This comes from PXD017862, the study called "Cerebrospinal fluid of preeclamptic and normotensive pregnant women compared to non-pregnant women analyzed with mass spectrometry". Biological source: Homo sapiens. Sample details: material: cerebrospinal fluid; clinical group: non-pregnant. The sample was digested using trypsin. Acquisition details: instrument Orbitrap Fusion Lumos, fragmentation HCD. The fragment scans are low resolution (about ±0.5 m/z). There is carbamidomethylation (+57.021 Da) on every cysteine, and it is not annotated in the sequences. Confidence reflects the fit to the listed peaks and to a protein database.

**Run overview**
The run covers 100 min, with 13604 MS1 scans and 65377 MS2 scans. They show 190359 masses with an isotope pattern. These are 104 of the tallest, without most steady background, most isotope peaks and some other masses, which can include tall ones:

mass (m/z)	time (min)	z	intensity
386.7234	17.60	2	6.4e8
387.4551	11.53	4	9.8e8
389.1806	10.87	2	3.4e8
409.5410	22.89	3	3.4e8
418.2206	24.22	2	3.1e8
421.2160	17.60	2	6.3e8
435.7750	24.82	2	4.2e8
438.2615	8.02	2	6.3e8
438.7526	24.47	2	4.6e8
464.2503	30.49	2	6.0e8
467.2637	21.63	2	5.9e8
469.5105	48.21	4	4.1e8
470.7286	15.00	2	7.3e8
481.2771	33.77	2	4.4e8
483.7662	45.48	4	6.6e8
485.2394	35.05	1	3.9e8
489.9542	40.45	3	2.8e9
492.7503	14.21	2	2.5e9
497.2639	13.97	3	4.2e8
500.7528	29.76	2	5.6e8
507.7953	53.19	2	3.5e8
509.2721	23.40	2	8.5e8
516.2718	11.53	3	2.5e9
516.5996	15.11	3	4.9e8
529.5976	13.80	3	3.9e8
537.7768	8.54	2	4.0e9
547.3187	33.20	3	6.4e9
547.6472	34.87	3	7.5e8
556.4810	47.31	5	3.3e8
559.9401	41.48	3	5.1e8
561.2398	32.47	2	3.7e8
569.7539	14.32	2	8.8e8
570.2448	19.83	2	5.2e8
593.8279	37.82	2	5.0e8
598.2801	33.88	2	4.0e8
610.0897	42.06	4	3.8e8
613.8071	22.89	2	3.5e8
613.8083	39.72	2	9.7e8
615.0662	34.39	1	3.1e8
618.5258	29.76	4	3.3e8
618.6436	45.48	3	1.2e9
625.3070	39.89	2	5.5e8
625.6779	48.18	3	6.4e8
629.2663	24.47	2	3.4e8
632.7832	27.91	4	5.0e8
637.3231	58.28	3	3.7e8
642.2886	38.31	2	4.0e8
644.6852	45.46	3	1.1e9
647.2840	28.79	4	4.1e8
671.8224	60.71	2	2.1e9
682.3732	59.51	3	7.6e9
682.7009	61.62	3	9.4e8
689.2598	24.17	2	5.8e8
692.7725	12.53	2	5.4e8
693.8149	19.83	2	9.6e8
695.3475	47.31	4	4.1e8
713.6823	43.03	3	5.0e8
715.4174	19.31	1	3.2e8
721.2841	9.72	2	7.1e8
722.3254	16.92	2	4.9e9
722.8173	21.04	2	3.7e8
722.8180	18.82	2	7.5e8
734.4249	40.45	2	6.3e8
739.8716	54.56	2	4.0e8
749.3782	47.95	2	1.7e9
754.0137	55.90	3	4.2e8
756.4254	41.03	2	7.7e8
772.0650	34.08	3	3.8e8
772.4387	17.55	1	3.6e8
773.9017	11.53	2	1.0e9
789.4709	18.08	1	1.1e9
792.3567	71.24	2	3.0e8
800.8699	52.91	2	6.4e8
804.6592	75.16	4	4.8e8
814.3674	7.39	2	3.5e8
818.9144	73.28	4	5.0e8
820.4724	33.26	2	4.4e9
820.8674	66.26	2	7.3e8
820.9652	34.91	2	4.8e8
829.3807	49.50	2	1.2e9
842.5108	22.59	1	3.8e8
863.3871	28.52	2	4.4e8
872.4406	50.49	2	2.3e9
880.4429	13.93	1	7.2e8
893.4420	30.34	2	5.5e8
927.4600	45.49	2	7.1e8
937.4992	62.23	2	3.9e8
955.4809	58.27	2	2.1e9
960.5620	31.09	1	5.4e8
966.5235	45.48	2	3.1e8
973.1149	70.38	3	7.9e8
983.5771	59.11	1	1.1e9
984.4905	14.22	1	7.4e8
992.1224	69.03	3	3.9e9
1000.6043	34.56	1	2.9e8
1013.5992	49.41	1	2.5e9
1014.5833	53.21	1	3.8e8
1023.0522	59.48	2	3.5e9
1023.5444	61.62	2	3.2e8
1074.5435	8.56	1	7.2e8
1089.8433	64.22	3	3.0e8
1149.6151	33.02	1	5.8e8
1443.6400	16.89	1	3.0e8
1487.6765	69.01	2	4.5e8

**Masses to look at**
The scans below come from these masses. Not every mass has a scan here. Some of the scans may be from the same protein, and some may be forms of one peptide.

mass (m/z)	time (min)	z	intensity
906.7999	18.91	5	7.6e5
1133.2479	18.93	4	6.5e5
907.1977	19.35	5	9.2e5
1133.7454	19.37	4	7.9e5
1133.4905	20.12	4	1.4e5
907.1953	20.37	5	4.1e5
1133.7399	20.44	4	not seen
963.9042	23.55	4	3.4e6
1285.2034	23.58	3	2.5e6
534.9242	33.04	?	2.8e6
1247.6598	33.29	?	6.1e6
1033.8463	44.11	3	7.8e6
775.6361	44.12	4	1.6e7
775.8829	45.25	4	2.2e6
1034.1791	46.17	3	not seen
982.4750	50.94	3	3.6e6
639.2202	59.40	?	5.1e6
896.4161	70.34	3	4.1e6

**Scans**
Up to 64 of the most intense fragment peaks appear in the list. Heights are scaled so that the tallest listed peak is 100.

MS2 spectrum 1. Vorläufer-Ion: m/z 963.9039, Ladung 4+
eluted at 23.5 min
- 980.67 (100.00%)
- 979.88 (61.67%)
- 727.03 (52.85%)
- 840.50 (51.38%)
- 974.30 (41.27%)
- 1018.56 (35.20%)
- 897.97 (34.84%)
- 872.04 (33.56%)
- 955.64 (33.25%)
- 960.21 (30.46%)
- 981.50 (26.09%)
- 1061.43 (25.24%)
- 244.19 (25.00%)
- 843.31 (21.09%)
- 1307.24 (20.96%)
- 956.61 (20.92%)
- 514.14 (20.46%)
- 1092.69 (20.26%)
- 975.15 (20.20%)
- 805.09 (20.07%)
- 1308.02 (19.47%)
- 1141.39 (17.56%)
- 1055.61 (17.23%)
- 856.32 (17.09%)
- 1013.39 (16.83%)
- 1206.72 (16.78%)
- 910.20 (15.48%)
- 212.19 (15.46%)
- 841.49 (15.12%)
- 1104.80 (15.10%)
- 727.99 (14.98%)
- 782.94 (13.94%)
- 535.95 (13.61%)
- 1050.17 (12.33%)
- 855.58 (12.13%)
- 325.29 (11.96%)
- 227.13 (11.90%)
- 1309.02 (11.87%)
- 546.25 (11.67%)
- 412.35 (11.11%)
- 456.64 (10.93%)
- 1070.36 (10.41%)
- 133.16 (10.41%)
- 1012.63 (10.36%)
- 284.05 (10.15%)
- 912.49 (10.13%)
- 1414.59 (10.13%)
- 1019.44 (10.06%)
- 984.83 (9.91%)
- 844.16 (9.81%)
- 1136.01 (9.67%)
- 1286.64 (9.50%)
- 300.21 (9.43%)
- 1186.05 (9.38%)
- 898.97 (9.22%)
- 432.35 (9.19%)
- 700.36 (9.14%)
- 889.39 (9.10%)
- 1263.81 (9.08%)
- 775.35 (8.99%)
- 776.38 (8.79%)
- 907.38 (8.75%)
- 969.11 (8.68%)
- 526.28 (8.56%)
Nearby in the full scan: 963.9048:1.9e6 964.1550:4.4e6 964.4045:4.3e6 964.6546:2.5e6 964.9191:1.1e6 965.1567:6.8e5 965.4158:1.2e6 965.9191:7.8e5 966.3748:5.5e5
Putative IDs: {"DQGNQEQDPNISN[Deamidated]GEEEEEKEPGEVGTHNDNQER": "low", "DQGNQEQ[Deamidated]DPNISNGEEEEEKEPGEVGTHNDNQER": "very low", "DQGNQ[Deamidated]EQDPNISNGEEEEEKEPGEVGTHNDNQER": "very low", "DQGN[Deamidated]QEQDPNISNGEEEEEKEPGEVGTHNDNQER": "very low"}
Ions assigned (top candidate): [(227.13, "b2-NH3"), (244.19, "b2"), (284.05, "b3-NH3"), (432.35, "y3"), (526.28, "b5-NH3"), (535.95, "y9^2+"), (546.25, "y4"), (727.03, "y13^2+"), (775.35, "y6"), (843.31, "y22^3+"), (855.58, "y15^2+"), (872.04, "y23^3+"), (912.49, "y7"), (984.83, "y17^2+"), (1013.39, "y8"), (1018.56, "y27^3+"), (1061.43, "y28^3+"), (1070.36, "y9"), (1206.72, "y21^2+")]

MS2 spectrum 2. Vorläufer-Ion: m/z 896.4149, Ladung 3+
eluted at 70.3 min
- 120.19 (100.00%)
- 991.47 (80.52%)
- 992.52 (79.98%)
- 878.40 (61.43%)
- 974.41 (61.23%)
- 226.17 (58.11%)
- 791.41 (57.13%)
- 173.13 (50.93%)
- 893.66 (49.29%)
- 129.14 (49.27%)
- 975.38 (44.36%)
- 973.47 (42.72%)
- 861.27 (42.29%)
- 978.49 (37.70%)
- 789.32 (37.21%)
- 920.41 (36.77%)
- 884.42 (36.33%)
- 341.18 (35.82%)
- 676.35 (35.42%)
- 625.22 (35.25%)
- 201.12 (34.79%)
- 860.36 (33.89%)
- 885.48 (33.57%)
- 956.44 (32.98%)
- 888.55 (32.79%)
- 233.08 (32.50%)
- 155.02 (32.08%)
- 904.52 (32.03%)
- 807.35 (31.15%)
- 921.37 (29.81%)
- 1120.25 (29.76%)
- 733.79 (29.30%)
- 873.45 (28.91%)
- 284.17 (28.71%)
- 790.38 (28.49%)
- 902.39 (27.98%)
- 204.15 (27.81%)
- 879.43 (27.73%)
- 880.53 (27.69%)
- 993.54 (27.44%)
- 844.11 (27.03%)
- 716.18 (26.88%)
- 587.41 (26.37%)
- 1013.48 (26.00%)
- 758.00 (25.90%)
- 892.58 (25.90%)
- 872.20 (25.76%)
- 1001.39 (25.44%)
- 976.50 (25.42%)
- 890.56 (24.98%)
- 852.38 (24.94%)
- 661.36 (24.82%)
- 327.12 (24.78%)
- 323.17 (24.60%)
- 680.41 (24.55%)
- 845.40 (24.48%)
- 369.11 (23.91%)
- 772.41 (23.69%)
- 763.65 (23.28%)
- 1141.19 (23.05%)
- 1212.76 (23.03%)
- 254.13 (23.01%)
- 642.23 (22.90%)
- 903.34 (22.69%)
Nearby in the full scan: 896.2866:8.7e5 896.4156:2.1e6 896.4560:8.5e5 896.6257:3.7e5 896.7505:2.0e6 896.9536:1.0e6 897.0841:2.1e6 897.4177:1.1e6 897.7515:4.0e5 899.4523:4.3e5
Putative IDs: {"LSENTDFLAPGVSSFTDSNQQESIT": "fairly high"}
Ions assigned: [(173.13, "a2"), (201.12, "b2"), (233.08, "y2"), (642.23, "b6-H2O"), (789.32, "b7-H2O"), (807.35, "b7"), (890.56, "p-H2O^3+"), (902.39, "b8-H2O"), (920.41, "b8"), (973.47, "b9-H2O"), (991.47, "b9"), (1120.25, "b21^2+")]

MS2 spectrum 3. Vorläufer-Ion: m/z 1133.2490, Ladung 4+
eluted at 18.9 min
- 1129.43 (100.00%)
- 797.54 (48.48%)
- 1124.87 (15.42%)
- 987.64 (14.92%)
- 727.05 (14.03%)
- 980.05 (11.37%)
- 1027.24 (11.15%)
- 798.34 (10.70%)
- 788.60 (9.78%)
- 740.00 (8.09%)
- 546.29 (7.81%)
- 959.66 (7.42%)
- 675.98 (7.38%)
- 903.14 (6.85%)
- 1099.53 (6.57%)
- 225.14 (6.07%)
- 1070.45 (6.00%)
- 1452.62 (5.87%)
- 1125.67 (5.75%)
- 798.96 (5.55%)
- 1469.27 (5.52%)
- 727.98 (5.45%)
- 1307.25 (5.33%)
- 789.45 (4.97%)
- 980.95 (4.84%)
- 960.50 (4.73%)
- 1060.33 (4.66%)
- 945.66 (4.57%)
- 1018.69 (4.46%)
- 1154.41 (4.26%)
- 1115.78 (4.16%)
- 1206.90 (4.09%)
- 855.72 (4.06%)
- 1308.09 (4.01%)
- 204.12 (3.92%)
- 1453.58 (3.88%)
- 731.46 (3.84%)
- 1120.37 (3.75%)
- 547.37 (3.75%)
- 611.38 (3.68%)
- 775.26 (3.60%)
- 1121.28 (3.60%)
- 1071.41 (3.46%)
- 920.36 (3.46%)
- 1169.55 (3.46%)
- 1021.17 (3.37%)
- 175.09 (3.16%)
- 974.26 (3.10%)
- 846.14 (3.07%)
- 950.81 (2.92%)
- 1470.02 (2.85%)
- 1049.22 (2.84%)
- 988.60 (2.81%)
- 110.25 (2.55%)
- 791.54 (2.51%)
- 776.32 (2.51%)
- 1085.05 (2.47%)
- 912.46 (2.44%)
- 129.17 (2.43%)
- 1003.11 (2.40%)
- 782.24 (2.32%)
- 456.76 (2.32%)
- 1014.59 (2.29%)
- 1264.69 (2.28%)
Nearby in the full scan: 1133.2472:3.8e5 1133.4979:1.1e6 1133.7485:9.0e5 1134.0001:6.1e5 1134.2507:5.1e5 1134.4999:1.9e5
Putative IDs: {"HSQGLRDQGNQEQDPNISNGEEEEEKEPGEVGTHNDNQER": "high"}
Ions assigned: [(175.09, "y1"), (225.14, "b2"), (456.76, "y7^2+"), (546.29, "y4"), (611.38, "b11^2+"), (675.98, "b12^2+"), (727.05, "y13^2+"), (740.00, "b13^2+"), (775.26, "y6"), (788.60, "b14-H2O^2+"), (791.54, "y14^2+"), (797.54, "b14^2+"), (912.46, "y7"), (980.05, "y26^3+"), (1003.11, "b18^2+"), (1027.24, "b27^3+"), (1070.45, "y9"), (1071.41, "y9 iso1"), (1169.55, "y10"), (1307.25, "y23^2+"), (1452.62, "y13"), (1453.58, "y13 iso1"), (1469.27, "y26^2+")]

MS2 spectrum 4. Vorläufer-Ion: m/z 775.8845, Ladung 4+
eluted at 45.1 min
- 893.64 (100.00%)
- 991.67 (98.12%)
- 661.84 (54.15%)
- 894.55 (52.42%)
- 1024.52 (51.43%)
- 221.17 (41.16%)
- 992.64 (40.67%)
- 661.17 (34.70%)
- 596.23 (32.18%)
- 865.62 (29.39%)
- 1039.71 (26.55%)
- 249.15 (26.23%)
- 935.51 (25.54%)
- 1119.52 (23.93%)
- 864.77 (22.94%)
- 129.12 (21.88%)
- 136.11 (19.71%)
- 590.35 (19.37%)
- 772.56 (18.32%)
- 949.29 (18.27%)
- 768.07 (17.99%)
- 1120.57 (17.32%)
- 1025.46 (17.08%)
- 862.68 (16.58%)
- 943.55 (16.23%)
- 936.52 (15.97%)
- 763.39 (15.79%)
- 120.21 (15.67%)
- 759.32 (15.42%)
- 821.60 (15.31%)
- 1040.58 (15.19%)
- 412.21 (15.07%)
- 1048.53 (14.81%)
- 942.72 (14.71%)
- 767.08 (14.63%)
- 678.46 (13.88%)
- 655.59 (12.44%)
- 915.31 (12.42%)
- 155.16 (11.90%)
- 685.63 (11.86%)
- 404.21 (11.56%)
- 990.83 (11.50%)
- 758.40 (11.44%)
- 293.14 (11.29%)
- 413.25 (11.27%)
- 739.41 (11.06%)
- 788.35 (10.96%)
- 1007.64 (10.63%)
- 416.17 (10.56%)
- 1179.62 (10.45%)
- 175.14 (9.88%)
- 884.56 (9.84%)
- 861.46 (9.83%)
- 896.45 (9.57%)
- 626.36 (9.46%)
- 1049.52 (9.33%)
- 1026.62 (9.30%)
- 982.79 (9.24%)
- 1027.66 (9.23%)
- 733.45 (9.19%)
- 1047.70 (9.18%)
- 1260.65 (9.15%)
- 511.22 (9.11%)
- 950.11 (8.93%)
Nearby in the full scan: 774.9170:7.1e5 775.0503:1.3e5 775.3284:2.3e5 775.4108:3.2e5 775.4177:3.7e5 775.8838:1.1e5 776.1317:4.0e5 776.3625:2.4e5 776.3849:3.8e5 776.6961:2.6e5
Putative IDs: {"KLSENTDFLAPGVSSFTDSNQ[Deamidated]QESITKR": "low", "KLSENTDFLAPGVSSFTDSNQQ[Deamidated]ESITKR": "very low", "KLSENTDFLAPGVSSFTDSN[Deamidated]QQESITKR": "very low"}
Ions assigned (top candidate): [(120.21, "imm(F)"), (175.14, "y1"), (404.21, "y3"), (596.23, "y10^2+"), (733.45, "y6"), (788.35, "b7"), (821.60, "y14^2+"), (861.46, "y7"), (864.77, "y15^2+"), (935.51, "b8"), (936.52, "b8 iso1"), (991.67, "y18^2+"), (1048.53, "b9"), (1049.52, "b9 iso1"), (1119.52, "b10")]

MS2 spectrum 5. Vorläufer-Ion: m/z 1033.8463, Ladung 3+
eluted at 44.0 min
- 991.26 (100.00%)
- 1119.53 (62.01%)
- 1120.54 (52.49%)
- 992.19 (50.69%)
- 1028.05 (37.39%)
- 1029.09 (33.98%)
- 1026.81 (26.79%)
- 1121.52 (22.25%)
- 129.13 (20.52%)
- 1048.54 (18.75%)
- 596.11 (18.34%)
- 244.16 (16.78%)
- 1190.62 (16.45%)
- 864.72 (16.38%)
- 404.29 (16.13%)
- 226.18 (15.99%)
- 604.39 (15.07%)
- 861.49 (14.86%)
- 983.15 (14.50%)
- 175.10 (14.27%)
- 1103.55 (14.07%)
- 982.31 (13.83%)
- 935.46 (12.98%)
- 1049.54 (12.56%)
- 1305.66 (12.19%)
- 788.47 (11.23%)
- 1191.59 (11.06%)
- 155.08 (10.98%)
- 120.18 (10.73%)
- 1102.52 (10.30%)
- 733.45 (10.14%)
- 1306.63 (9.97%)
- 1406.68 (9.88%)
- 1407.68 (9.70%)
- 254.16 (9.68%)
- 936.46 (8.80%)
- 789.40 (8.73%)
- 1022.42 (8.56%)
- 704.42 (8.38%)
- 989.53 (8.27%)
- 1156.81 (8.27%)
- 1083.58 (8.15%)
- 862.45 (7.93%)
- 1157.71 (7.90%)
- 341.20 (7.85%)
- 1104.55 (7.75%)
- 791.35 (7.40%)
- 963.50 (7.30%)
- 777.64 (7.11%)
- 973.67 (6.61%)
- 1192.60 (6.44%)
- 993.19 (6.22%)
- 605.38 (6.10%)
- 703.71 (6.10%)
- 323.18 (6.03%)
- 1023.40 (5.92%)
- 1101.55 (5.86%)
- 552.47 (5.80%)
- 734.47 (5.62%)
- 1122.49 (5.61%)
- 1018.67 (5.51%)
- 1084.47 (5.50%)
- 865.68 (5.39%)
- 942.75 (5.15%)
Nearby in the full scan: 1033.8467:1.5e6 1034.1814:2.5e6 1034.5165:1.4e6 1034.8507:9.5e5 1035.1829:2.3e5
Putative IDs: {"KLSENTDFLAPGVSSFTDSNQQESITKR": "high"}
Ions assigned: [(120.18, "imm(F)"), (175.10, "y1"), (404.29, "y3"), (552.47, "y9^2+"), (596.11, "y10^2+"), (604.39, "y5"), (605.38, "y5 iso1"), (733.45, "y6"), (734.47, "y6 iso1"), (777.64, "y13^2+"), (788.47, "b7"), (861.49, "y7"), (862.45, "y7 iso1"), (864.72, "y15^2+"), (935.46, "b8"), (936.46, "b8 iso1"), (942.75, "y17^2+"), (989.53, "y8"), (991.26, "y18^2+ or y27^3+"), (1026.81, "y19^2+"), (1028.05, "p-H2O^3+"), (1048.54, "b9"), (1049.54, "b9 iso1"), (1101.55, "b10-H2O"), (1102.52, "b10-NH3"), (1103.55, "y9"), (1104.55, "y9 iso1"), (1119.53, "b10"), (1120.54, "b10 iso1"), (1156.81, "y21^2+"), (1190.62, "y10"), (1191.59, "y10 iso1"), (1305.66, "y11"), (1306.63, "y11 iso1"), (1406.68, "y12"), (1407.68, "y12 iso1")]

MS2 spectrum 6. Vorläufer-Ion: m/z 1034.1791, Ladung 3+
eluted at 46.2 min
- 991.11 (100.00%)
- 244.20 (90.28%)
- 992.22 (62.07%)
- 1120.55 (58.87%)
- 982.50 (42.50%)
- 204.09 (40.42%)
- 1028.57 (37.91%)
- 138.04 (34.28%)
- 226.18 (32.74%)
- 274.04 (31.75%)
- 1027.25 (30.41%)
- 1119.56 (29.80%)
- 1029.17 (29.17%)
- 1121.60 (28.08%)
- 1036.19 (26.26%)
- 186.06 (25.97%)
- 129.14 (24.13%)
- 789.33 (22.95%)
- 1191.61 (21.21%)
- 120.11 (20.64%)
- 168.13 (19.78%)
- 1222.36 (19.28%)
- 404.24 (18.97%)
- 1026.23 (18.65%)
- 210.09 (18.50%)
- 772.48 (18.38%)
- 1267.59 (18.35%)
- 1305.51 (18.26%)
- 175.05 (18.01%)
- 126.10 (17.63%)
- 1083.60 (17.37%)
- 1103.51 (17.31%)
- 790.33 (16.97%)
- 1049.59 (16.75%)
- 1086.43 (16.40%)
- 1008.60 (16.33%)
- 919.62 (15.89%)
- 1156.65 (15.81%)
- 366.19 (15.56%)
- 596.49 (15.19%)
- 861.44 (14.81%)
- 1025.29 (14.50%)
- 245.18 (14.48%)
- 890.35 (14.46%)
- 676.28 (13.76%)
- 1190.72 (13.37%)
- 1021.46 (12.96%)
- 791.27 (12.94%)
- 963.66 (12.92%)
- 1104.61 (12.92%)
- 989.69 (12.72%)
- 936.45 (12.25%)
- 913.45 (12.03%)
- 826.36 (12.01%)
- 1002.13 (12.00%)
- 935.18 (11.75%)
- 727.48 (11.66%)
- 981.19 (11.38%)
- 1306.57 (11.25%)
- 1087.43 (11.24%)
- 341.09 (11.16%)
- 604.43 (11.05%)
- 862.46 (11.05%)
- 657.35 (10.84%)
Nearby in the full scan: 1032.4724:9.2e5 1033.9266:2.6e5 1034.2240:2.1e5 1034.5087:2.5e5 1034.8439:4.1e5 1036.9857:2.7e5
Compared with scan 5, the neutral mass is about 1.00 Da heavier. The peaks in common include that scan's y3, y5, y7, y8, y9, y10, y11 and y21^2+.
Putative IDs: {"KLSEN[Deamidated]TDFLAPGVSSFTDSNQQESITKR": "medium"}
Ions assigned: [(120.11, "imm(F)"), (175.05, "y1"), (404.24, "y3"), (604.43, "y5"), (657.35, "b6-NH3"), (789.33, "b7"), (861.44, "y7"), (936.45, "b8"), (989.69, "y8"), (991.11, "y18^2+"), (1021.46, "a9"), (1028.57, "p-H2O^3+"), (1049.59, "b9"), (1103.51, "y9"), (1104.61, "y9 iso1"), (1120.55, "b10 or b21^2+"), (1156.65, "y21^2+"), (1190.72, "y10"), (1305.51, "y11"), (1306.57, "y11 iso1")]

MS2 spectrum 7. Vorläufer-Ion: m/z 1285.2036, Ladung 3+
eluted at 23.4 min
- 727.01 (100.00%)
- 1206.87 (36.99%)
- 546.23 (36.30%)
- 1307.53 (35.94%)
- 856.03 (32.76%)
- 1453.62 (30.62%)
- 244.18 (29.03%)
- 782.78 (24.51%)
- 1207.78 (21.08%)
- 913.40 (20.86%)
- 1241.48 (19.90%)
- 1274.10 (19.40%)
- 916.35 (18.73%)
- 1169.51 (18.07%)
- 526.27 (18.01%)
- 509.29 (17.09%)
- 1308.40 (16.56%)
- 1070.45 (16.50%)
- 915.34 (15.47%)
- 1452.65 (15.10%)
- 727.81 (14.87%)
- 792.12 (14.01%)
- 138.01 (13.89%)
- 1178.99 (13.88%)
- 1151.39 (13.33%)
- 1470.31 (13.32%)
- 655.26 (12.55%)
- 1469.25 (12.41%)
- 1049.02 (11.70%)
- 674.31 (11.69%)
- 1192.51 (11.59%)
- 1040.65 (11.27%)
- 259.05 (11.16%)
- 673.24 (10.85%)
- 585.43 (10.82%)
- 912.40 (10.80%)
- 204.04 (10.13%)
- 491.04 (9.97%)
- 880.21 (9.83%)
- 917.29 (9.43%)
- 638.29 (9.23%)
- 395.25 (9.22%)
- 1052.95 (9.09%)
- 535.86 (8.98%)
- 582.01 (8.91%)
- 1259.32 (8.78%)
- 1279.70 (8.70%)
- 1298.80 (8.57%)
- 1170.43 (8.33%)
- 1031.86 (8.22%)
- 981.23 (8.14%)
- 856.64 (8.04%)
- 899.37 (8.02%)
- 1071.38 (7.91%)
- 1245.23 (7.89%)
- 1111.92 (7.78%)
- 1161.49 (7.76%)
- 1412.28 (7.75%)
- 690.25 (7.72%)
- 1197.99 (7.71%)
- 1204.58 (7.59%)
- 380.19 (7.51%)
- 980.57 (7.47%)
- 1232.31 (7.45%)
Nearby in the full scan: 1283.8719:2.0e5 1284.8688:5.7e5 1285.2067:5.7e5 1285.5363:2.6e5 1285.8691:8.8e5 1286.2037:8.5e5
Putative IDs: {"DQGNQ[Deamidated]EQDPNISN[Deamidated]GEEEEEKEPGEVGTHNDNQER": "very low", "DQGN[Deamidated]QEQDPNISN[Deamidated]GEEEEEKEPGEVGTHNDNQER": "very low", "DQGNQ[Deamidated]EQ[Deamidated]DPNISNGEEEEEKEPGEVGTHNDNQER": "very low", "DQGN[Deamidated]QEQ[Deamidated]DPNISNGEEEEEKEPGEVGTHNDNQER": "very low"}
Ions assigned (top candidate): [(244.18, "b2"), (526.27, "b5-H2O"), (535.86, "y9^2+"), (546.23, "y4"), (585.43, "y10^2+"), (655.26, "b6-H2O"), (673.24, "b6"), (727.01, "y13^2+"), (899.37, "b8-NH3"), (912.40, "y7"), (916.35, "b8"), (917.29, "b8 iso1"), (1049.02, "y18^2+"), (1070.45, "y9"), (1071.38, "y9 iso1"), (1169.51, "y10"), (1170.43, "y10 iso1"), (1192.51, "b21-H2O^2+"), (1206.87, "y21^2+"), (1307.53, "y23^2+"), (1452.65, "y13")]

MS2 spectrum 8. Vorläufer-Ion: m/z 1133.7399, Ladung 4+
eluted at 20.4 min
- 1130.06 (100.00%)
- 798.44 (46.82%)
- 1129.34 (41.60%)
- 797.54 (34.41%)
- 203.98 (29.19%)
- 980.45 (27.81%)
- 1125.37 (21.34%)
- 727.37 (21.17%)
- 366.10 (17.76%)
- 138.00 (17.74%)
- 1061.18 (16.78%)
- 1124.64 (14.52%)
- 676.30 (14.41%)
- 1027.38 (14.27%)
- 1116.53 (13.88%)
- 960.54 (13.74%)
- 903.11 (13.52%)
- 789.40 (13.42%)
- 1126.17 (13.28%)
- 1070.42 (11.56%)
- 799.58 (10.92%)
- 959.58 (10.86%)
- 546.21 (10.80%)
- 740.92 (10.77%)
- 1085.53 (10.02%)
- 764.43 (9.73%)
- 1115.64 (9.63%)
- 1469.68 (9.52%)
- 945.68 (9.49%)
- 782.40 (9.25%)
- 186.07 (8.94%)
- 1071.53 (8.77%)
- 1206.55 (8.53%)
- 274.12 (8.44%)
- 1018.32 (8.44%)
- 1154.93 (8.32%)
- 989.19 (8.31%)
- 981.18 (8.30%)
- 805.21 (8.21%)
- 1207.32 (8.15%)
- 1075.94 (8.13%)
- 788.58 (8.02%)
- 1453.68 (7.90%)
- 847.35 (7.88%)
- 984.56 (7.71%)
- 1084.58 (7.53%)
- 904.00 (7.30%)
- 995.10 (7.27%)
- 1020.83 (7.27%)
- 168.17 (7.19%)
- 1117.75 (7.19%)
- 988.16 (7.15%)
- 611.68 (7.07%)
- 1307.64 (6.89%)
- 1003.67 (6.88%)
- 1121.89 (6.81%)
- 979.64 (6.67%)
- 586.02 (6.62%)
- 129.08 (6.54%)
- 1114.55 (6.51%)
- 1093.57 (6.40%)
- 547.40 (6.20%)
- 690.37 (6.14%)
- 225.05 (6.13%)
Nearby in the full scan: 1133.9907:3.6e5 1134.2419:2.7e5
Putative IDs: {"HSQGLRDQGNQ[Deamidated]EQDPNISNGEEEEEKEPGEVGTHN[Deamidated]DNQER": "very low", "HSQGLRDQGNQ[Deamidated]EQDPNISN[Deamidated]GEEEEEKEPGEVGTHNDNQER": "very low", "HSQGLRDQGNQ[Deamidated]EQDPNISNGEEEEEKEPGEVGTHNDNQ[Deamidated]ER": "very low"}
Ions assigned (top candidate): [(225.05, "b2"), (546.21, "y4"), (586.02, "y10^2+"), (611.68, "b11^2+"), (676.30, "b12^2+"), (727.37, "y13^2+"), (797.54, "b14^2+"), (805.21, "y21^3+"), (979.64, "b9"), (980.45, "y26^3+"), (1003.67, "b18^2+"), (1027.38, "b27^3+"), (1093.57, "b10"), (1129.34, "p-H2O^4+"), (1307.64, "y23^2+"), (1453.68, "y13"), (1469.68, "y26^2+")]

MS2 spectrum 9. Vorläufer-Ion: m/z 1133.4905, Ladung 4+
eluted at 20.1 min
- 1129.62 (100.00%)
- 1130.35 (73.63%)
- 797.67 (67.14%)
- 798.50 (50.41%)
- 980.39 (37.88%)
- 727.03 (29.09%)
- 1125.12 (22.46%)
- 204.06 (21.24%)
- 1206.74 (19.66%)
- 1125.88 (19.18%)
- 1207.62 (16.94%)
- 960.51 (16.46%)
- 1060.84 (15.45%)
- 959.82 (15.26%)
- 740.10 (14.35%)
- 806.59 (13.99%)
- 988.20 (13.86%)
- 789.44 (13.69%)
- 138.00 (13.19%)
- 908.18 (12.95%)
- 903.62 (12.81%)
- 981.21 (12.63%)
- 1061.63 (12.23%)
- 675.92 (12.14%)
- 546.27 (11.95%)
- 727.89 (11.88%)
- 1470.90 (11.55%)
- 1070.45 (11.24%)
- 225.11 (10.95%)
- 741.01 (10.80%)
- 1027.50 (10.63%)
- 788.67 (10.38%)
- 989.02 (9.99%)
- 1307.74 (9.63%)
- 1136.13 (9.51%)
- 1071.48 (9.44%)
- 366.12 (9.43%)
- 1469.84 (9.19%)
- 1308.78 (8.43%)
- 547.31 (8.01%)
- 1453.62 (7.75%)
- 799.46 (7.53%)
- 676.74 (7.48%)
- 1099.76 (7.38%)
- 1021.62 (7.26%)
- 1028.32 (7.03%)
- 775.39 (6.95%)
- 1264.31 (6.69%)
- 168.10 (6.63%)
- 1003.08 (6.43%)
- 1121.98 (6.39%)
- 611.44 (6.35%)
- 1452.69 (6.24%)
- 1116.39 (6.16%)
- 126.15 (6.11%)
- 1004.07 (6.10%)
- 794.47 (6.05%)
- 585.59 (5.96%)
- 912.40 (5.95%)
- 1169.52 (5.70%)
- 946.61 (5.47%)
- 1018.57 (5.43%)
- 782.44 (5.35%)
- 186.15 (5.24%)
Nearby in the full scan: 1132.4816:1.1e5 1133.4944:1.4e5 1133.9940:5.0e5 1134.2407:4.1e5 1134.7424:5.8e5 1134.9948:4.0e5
Putative IDs: {"HSQGLRDQGNQEQDPNISN[Deamidated]GEEEEEKEPGEVGTHNDNQER": "low", "HSQGLRDQGNQEQ[Deamidated]DPNISNGEEEEEKEPGEVGTHNDNQER": "very low", "HSQGLRDQGNQEQDPN[Deamidated]ISNGEEEEEKEPGEVGTHNDNQER": "very low"}
Ions assigned (top candidate): [(225.11, "b2"), (546.27, "y4"), (585.59, "y10^2+"), (611.44, "b11^2+"), (675.92, "b12^2+"), (727.03, "y13^2+"), (740.10, "b13^2+"), (775.39, "y6"), (794.47, "b7"), (797.67, "b14^2+"), (912.40, "y7"), (959.82, "b17^2+"), (980.39, "y26^3+"), (1003.08, "b18^2+"), (1018.57, "y27^3+"), (1027.50, "b27^3+"), (1060.84, "b19^2+"), (1070.45, "y9"), (1071.48, "y9 iso1"), (1169.52, "y10"), (1206.74, "y21^2+"), (1264.31, "y22^2+"), (1307.74, "y23^2+"), (1452.69, "y13"), (1469.84, "y26^2+")]

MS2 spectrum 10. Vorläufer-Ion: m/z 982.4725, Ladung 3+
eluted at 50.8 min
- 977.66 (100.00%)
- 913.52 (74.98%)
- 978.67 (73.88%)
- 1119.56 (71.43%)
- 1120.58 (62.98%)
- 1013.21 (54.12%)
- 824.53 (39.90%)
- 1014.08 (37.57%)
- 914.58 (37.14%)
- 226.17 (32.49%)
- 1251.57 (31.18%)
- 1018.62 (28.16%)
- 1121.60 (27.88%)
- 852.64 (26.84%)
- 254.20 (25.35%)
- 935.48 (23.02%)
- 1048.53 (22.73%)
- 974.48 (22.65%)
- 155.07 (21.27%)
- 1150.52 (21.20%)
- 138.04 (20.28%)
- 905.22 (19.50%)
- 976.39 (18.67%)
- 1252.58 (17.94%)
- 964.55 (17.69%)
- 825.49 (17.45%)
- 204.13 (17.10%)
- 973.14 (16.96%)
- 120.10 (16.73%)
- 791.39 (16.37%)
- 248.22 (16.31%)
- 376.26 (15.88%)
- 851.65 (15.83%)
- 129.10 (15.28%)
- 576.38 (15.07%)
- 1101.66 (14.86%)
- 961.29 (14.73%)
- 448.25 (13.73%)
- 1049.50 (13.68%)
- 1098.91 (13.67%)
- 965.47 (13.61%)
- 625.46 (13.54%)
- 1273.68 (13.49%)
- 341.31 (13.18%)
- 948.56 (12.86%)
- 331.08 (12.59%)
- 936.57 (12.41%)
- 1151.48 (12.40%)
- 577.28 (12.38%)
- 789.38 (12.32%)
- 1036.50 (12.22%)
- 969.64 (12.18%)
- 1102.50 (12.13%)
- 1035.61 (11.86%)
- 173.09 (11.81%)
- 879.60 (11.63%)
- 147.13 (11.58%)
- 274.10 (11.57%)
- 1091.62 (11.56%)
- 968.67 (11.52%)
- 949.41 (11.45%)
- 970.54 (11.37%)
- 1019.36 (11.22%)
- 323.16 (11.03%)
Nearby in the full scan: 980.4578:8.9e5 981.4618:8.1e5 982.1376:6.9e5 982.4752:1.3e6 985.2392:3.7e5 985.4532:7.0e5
Putative IDs: {"KLSENTDFLAPGVSSFTDSN[Deamidated]QQESITK via the M+1 peak": "low", "KLSENTDFLAPGVSSFTDSNQ[Deamidated]QESITK via the M+1 peak": "very low", "KLSENTDFLAPGVSSFTDSNQ[Deamidated]Q[Deamidated]ESITK": "very low"}
Ions assigned (top candidate): [(120.10, "imm(F)"), (129.10, "y1-H2O"), (147.13, "y1"), (248.22, "y2"), (448.25, "y4"), (577.28, "y5"), (913.52, "y17^2+"), (935.48, "b8"), (936.57, "b8 iso1"), (948.56, "y8"), (976.39, "p-H2O^3+"), (1035.61, "y9"), (1048.53, "b9"), (1049.50, "b9 iso1"), (1119.56, "b10"), (1150.52, "y10"), (1151.48, "y10 iso1"), (1251.57, "y11"), (1252.58, "y11 iso1"), (1273.68, "b12")]

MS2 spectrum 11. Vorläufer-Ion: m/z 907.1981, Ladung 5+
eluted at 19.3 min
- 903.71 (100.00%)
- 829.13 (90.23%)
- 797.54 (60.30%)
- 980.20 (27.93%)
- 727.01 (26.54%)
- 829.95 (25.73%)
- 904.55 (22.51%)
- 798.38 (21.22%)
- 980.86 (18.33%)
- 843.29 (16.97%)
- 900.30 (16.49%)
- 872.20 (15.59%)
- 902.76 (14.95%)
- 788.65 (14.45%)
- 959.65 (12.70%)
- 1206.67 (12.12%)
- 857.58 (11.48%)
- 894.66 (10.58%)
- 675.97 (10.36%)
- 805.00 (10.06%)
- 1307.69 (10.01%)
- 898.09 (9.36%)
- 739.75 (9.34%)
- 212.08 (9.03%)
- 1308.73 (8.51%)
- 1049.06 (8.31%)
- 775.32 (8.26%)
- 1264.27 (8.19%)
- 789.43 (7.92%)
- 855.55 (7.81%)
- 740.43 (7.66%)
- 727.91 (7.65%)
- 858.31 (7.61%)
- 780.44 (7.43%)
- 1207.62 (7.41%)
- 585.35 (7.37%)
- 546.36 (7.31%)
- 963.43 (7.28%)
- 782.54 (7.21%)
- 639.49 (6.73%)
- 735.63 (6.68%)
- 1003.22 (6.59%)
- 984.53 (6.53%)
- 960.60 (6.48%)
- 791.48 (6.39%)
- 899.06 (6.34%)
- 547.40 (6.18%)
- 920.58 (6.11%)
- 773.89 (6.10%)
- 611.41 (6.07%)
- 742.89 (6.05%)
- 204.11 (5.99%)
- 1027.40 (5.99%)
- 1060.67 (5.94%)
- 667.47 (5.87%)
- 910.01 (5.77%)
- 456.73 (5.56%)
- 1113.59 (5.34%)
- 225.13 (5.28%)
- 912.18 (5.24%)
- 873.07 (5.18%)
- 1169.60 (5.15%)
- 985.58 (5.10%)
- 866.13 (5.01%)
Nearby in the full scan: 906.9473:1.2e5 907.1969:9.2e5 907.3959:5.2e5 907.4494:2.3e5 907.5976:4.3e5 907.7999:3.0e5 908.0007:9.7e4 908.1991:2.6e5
Putative IDs: {"HSQGLRDQGNQEQDPNISN[Deamidated]GEEEEEKEPGEVGTHNDNQER via the M+1 peak": "fairly high"}
Ions assigned: [(225.13, "b2"), (456.73, "y7^2+"), (546.36, "y4"), (585.35, "y10^2+"), (611.41, "b11^2+"), (675.97, "b12^2+"), (727.01, "y13^2+"), (739.75, "b13^2+"), (775.32, "y6"), (791.48, "y14^2+"), (797.54, "b14^2+"), (805.00, "y21^3+"), (843.29, "y22^3+"), (872.20, "y23^3+"), (902.76, "b16^2+"), (903.71, "p-H2O^5+"), (959.65, "b17^2+"), (980.20, "y26^3+"), (1049.06, "y18^2+"), (1060.67, "b19^2+"), (1113.59, "y19^2+"), (1169.60, "y10"), (1206.67, "y21^2+"), (1264.27, "y22^2+"), (1307.69, "y23^2+")]

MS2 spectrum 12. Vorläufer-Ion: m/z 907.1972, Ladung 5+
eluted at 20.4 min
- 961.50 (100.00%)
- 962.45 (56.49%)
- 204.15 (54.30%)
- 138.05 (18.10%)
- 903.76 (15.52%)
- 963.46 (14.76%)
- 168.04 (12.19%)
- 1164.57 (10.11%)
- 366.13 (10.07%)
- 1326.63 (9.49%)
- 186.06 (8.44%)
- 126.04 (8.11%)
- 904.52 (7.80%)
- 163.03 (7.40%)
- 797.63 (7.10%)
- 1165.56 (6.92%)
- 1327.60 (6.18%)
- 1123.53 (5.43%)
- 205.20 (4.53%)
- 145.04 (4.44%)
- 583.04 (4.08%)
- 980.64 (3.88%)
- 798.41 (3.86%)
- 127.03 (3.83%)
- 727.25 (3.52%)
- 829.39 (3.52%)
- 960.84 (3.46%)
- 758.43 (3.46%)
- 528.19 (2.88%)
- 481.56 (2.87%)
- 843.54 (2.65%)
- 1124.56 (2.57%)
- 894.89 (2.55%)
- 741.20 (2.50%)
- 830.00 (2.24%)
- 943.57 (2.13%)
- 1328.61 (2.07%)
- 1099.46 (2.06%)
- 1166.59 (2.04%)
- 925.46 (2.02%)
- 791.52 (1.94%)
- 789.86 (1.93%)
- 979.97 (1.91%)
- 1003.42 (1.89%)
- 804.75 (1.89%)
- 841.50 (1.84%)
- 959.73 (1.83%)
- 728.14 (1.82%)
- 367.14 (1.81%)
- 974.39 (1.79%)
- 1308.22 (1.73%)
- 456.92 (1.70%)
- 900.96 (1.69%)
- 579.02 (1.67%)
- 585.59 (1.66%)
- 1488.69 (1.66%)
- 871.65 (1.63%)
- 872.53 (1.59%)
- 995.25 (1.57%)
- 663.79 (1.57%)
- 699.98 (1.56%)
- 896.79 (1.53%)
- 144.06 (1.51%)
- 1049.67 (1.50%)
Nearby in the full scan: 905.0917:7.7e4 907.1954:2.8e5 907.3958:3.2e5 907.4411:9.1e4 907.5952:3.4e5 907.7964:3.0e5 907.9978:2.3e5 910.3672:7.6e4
Putative IDs: unknown

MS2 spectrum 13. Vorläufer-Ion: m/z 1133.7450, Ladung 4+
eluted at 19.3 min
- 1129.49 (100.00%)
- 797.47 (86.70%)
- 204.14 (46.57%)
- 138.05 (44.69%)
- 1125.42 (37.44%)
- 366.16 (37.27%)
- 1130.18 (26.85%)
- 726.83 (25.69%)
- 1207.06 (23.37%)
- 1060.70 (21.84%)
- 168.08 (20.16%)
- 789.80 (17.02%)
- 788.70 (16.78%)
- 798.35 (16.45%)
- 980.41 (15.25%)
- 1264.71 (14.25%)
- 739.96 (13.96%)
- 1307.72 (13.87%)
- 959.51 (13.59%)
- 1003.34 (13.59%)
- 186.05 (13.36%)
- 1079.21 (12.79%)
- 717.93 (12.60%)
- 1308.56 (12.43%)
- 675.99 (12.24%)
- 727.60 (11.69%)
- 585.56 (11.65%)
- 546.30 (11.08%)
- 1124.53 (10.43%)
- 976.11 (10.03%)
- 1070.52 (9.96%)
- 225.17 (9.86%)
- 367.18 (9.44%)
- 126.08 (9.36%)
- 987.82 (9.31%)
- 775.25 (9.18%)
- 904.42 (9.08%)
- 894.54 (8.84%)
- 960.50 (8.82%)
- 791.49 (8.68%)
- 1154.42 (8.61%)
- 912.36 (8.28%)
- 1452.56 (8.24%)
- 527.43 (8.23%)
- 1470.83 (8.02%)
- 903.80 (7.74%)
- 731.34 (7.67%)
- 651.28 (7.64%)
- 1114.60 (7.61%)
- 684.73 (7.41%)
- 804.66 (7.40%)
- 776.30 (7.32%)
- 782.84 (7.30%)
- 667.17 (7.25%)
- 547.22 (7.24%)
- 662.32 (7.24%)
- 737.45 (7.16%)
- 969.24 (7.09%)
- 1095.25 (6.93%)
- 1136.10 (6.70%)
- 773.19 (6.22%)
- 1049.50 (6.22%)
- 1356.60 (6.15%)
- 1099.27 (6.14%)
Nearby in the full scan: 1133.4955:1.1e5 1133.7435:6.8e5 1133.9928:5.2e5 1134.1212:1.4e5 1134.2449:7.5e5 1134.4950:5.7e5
Putative IDs: {"HSQGLRDQGNQEQDPNISN[Deamidated]GEEEEEKEPGEVGTHNDNQER via the M+1 peak": "fairly high"}
Ions assigned: [(225.17, "b2"), (546.30, "y4"), (585.56, "y10^2+"), (651.28, "a6"), (662.32, "b6-NH3"), (675.99, "b12^2+"), (739.96, "b13^2+"), (775.25, "y6"), (791.49, "y14^2+"), (797.47, "b14^2+"), (804.66, "y21^3+"), (904.42, "b8-H2O"), (912.36, "y7"), (959.51, "b17^2+"), (980.41, "y26^3+"), (1003.34, "b18^2+"), (1060.70, "b19^2+"), (1070.52, "y9"), (1307.72, "y23^2+"), (1452.56, "y13")]

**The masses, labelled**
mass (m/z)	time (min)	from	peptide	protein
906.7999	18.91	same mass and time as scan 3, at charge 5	HSQGLRDQGNQEQDPNISNGEEEEEKEPGEVGTHNDNQER	SPARCL1
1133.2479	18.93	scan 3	HSQGLRDQGNQEQDPNISNGEEEEEKEPGEVGTHNDNQER	SPARCL1
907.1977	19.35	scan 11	HSQGLRDQGNQEQDPNISN[Deamidated]GEEEEEKEPGEVGTHNDNQER via the M+1 peak	SPARCL1
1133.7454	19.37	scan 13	HSQGLRDQGNQEQDPNISN[Deamidated]GEEEEEKEPGEVGTHNDNQER via the M+1 peak	SPARCL1
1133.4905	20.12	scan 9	HSQGLRDQGNQEQDPNISN[Deamidated]GEEEEEKEPGEVGTHNDNQER (only a guess)	SPARCL1, if the peptide is right
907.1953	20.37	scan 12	no label	-
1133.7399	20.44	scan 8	HSQGLRDQGNQ[Deamidated]EQDPNISNGEEEEEKEPGEVGTHN[Deamidated]DNQER (only a guess)	SPARCL1, if the peptide is right
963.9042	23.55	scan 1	DQGNQEQDPNISN[Deamidated]GEEEEEKEPGEVGTHNDNQER (site uncertain)	SPARCL1
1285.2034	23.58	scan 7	DQGNQ[Deamidated]EQDPNISN[Deamidated]GEEEEEKEPGEVGTHNDNQER (only a guess)	SPARCL1, if the peptide is right
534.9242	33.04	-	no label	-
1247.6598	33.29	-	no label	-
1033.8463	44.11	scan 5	KLSENTDFLAPGVSSFTDSNQQESITKR	SPARCL1
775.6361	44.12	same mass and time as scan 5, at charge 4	KLSENTDFLAPGVSSFTDSNQQESITKR	SPARCL1
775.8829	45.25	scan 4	KLSENTDFLAPGVSSFTDSNQ[Deamidated]QESITKR (site uncertain)	SPARCL1
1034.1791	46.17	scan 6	KLSEN[Deamidated]TDFLAPGVSSFTDSNQQESITKR (uncertain)	SPARCL1, if the peptide is right
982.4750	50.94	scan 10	KLSENTDFLAPGVSSFTDSN[Deamidated]QQESITK via the M+1 peak (only a guess)	SPARCL1, if the peptide is right
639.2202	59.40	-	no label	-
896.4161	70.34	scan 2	LSENTDFLAPGVSSFTDSNQQESIT	SPARCL1

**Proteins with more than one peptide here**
- Scans 1, 2, 3, 4, 5, 11 and 13: 4 peptides of SPARC-like protein 1 (SPARCL1, Q14515). These scans cover residues 133-160 and 181-220 of its 664 residues. Scans 6, 7, 8, 9 and 10 may belong here too.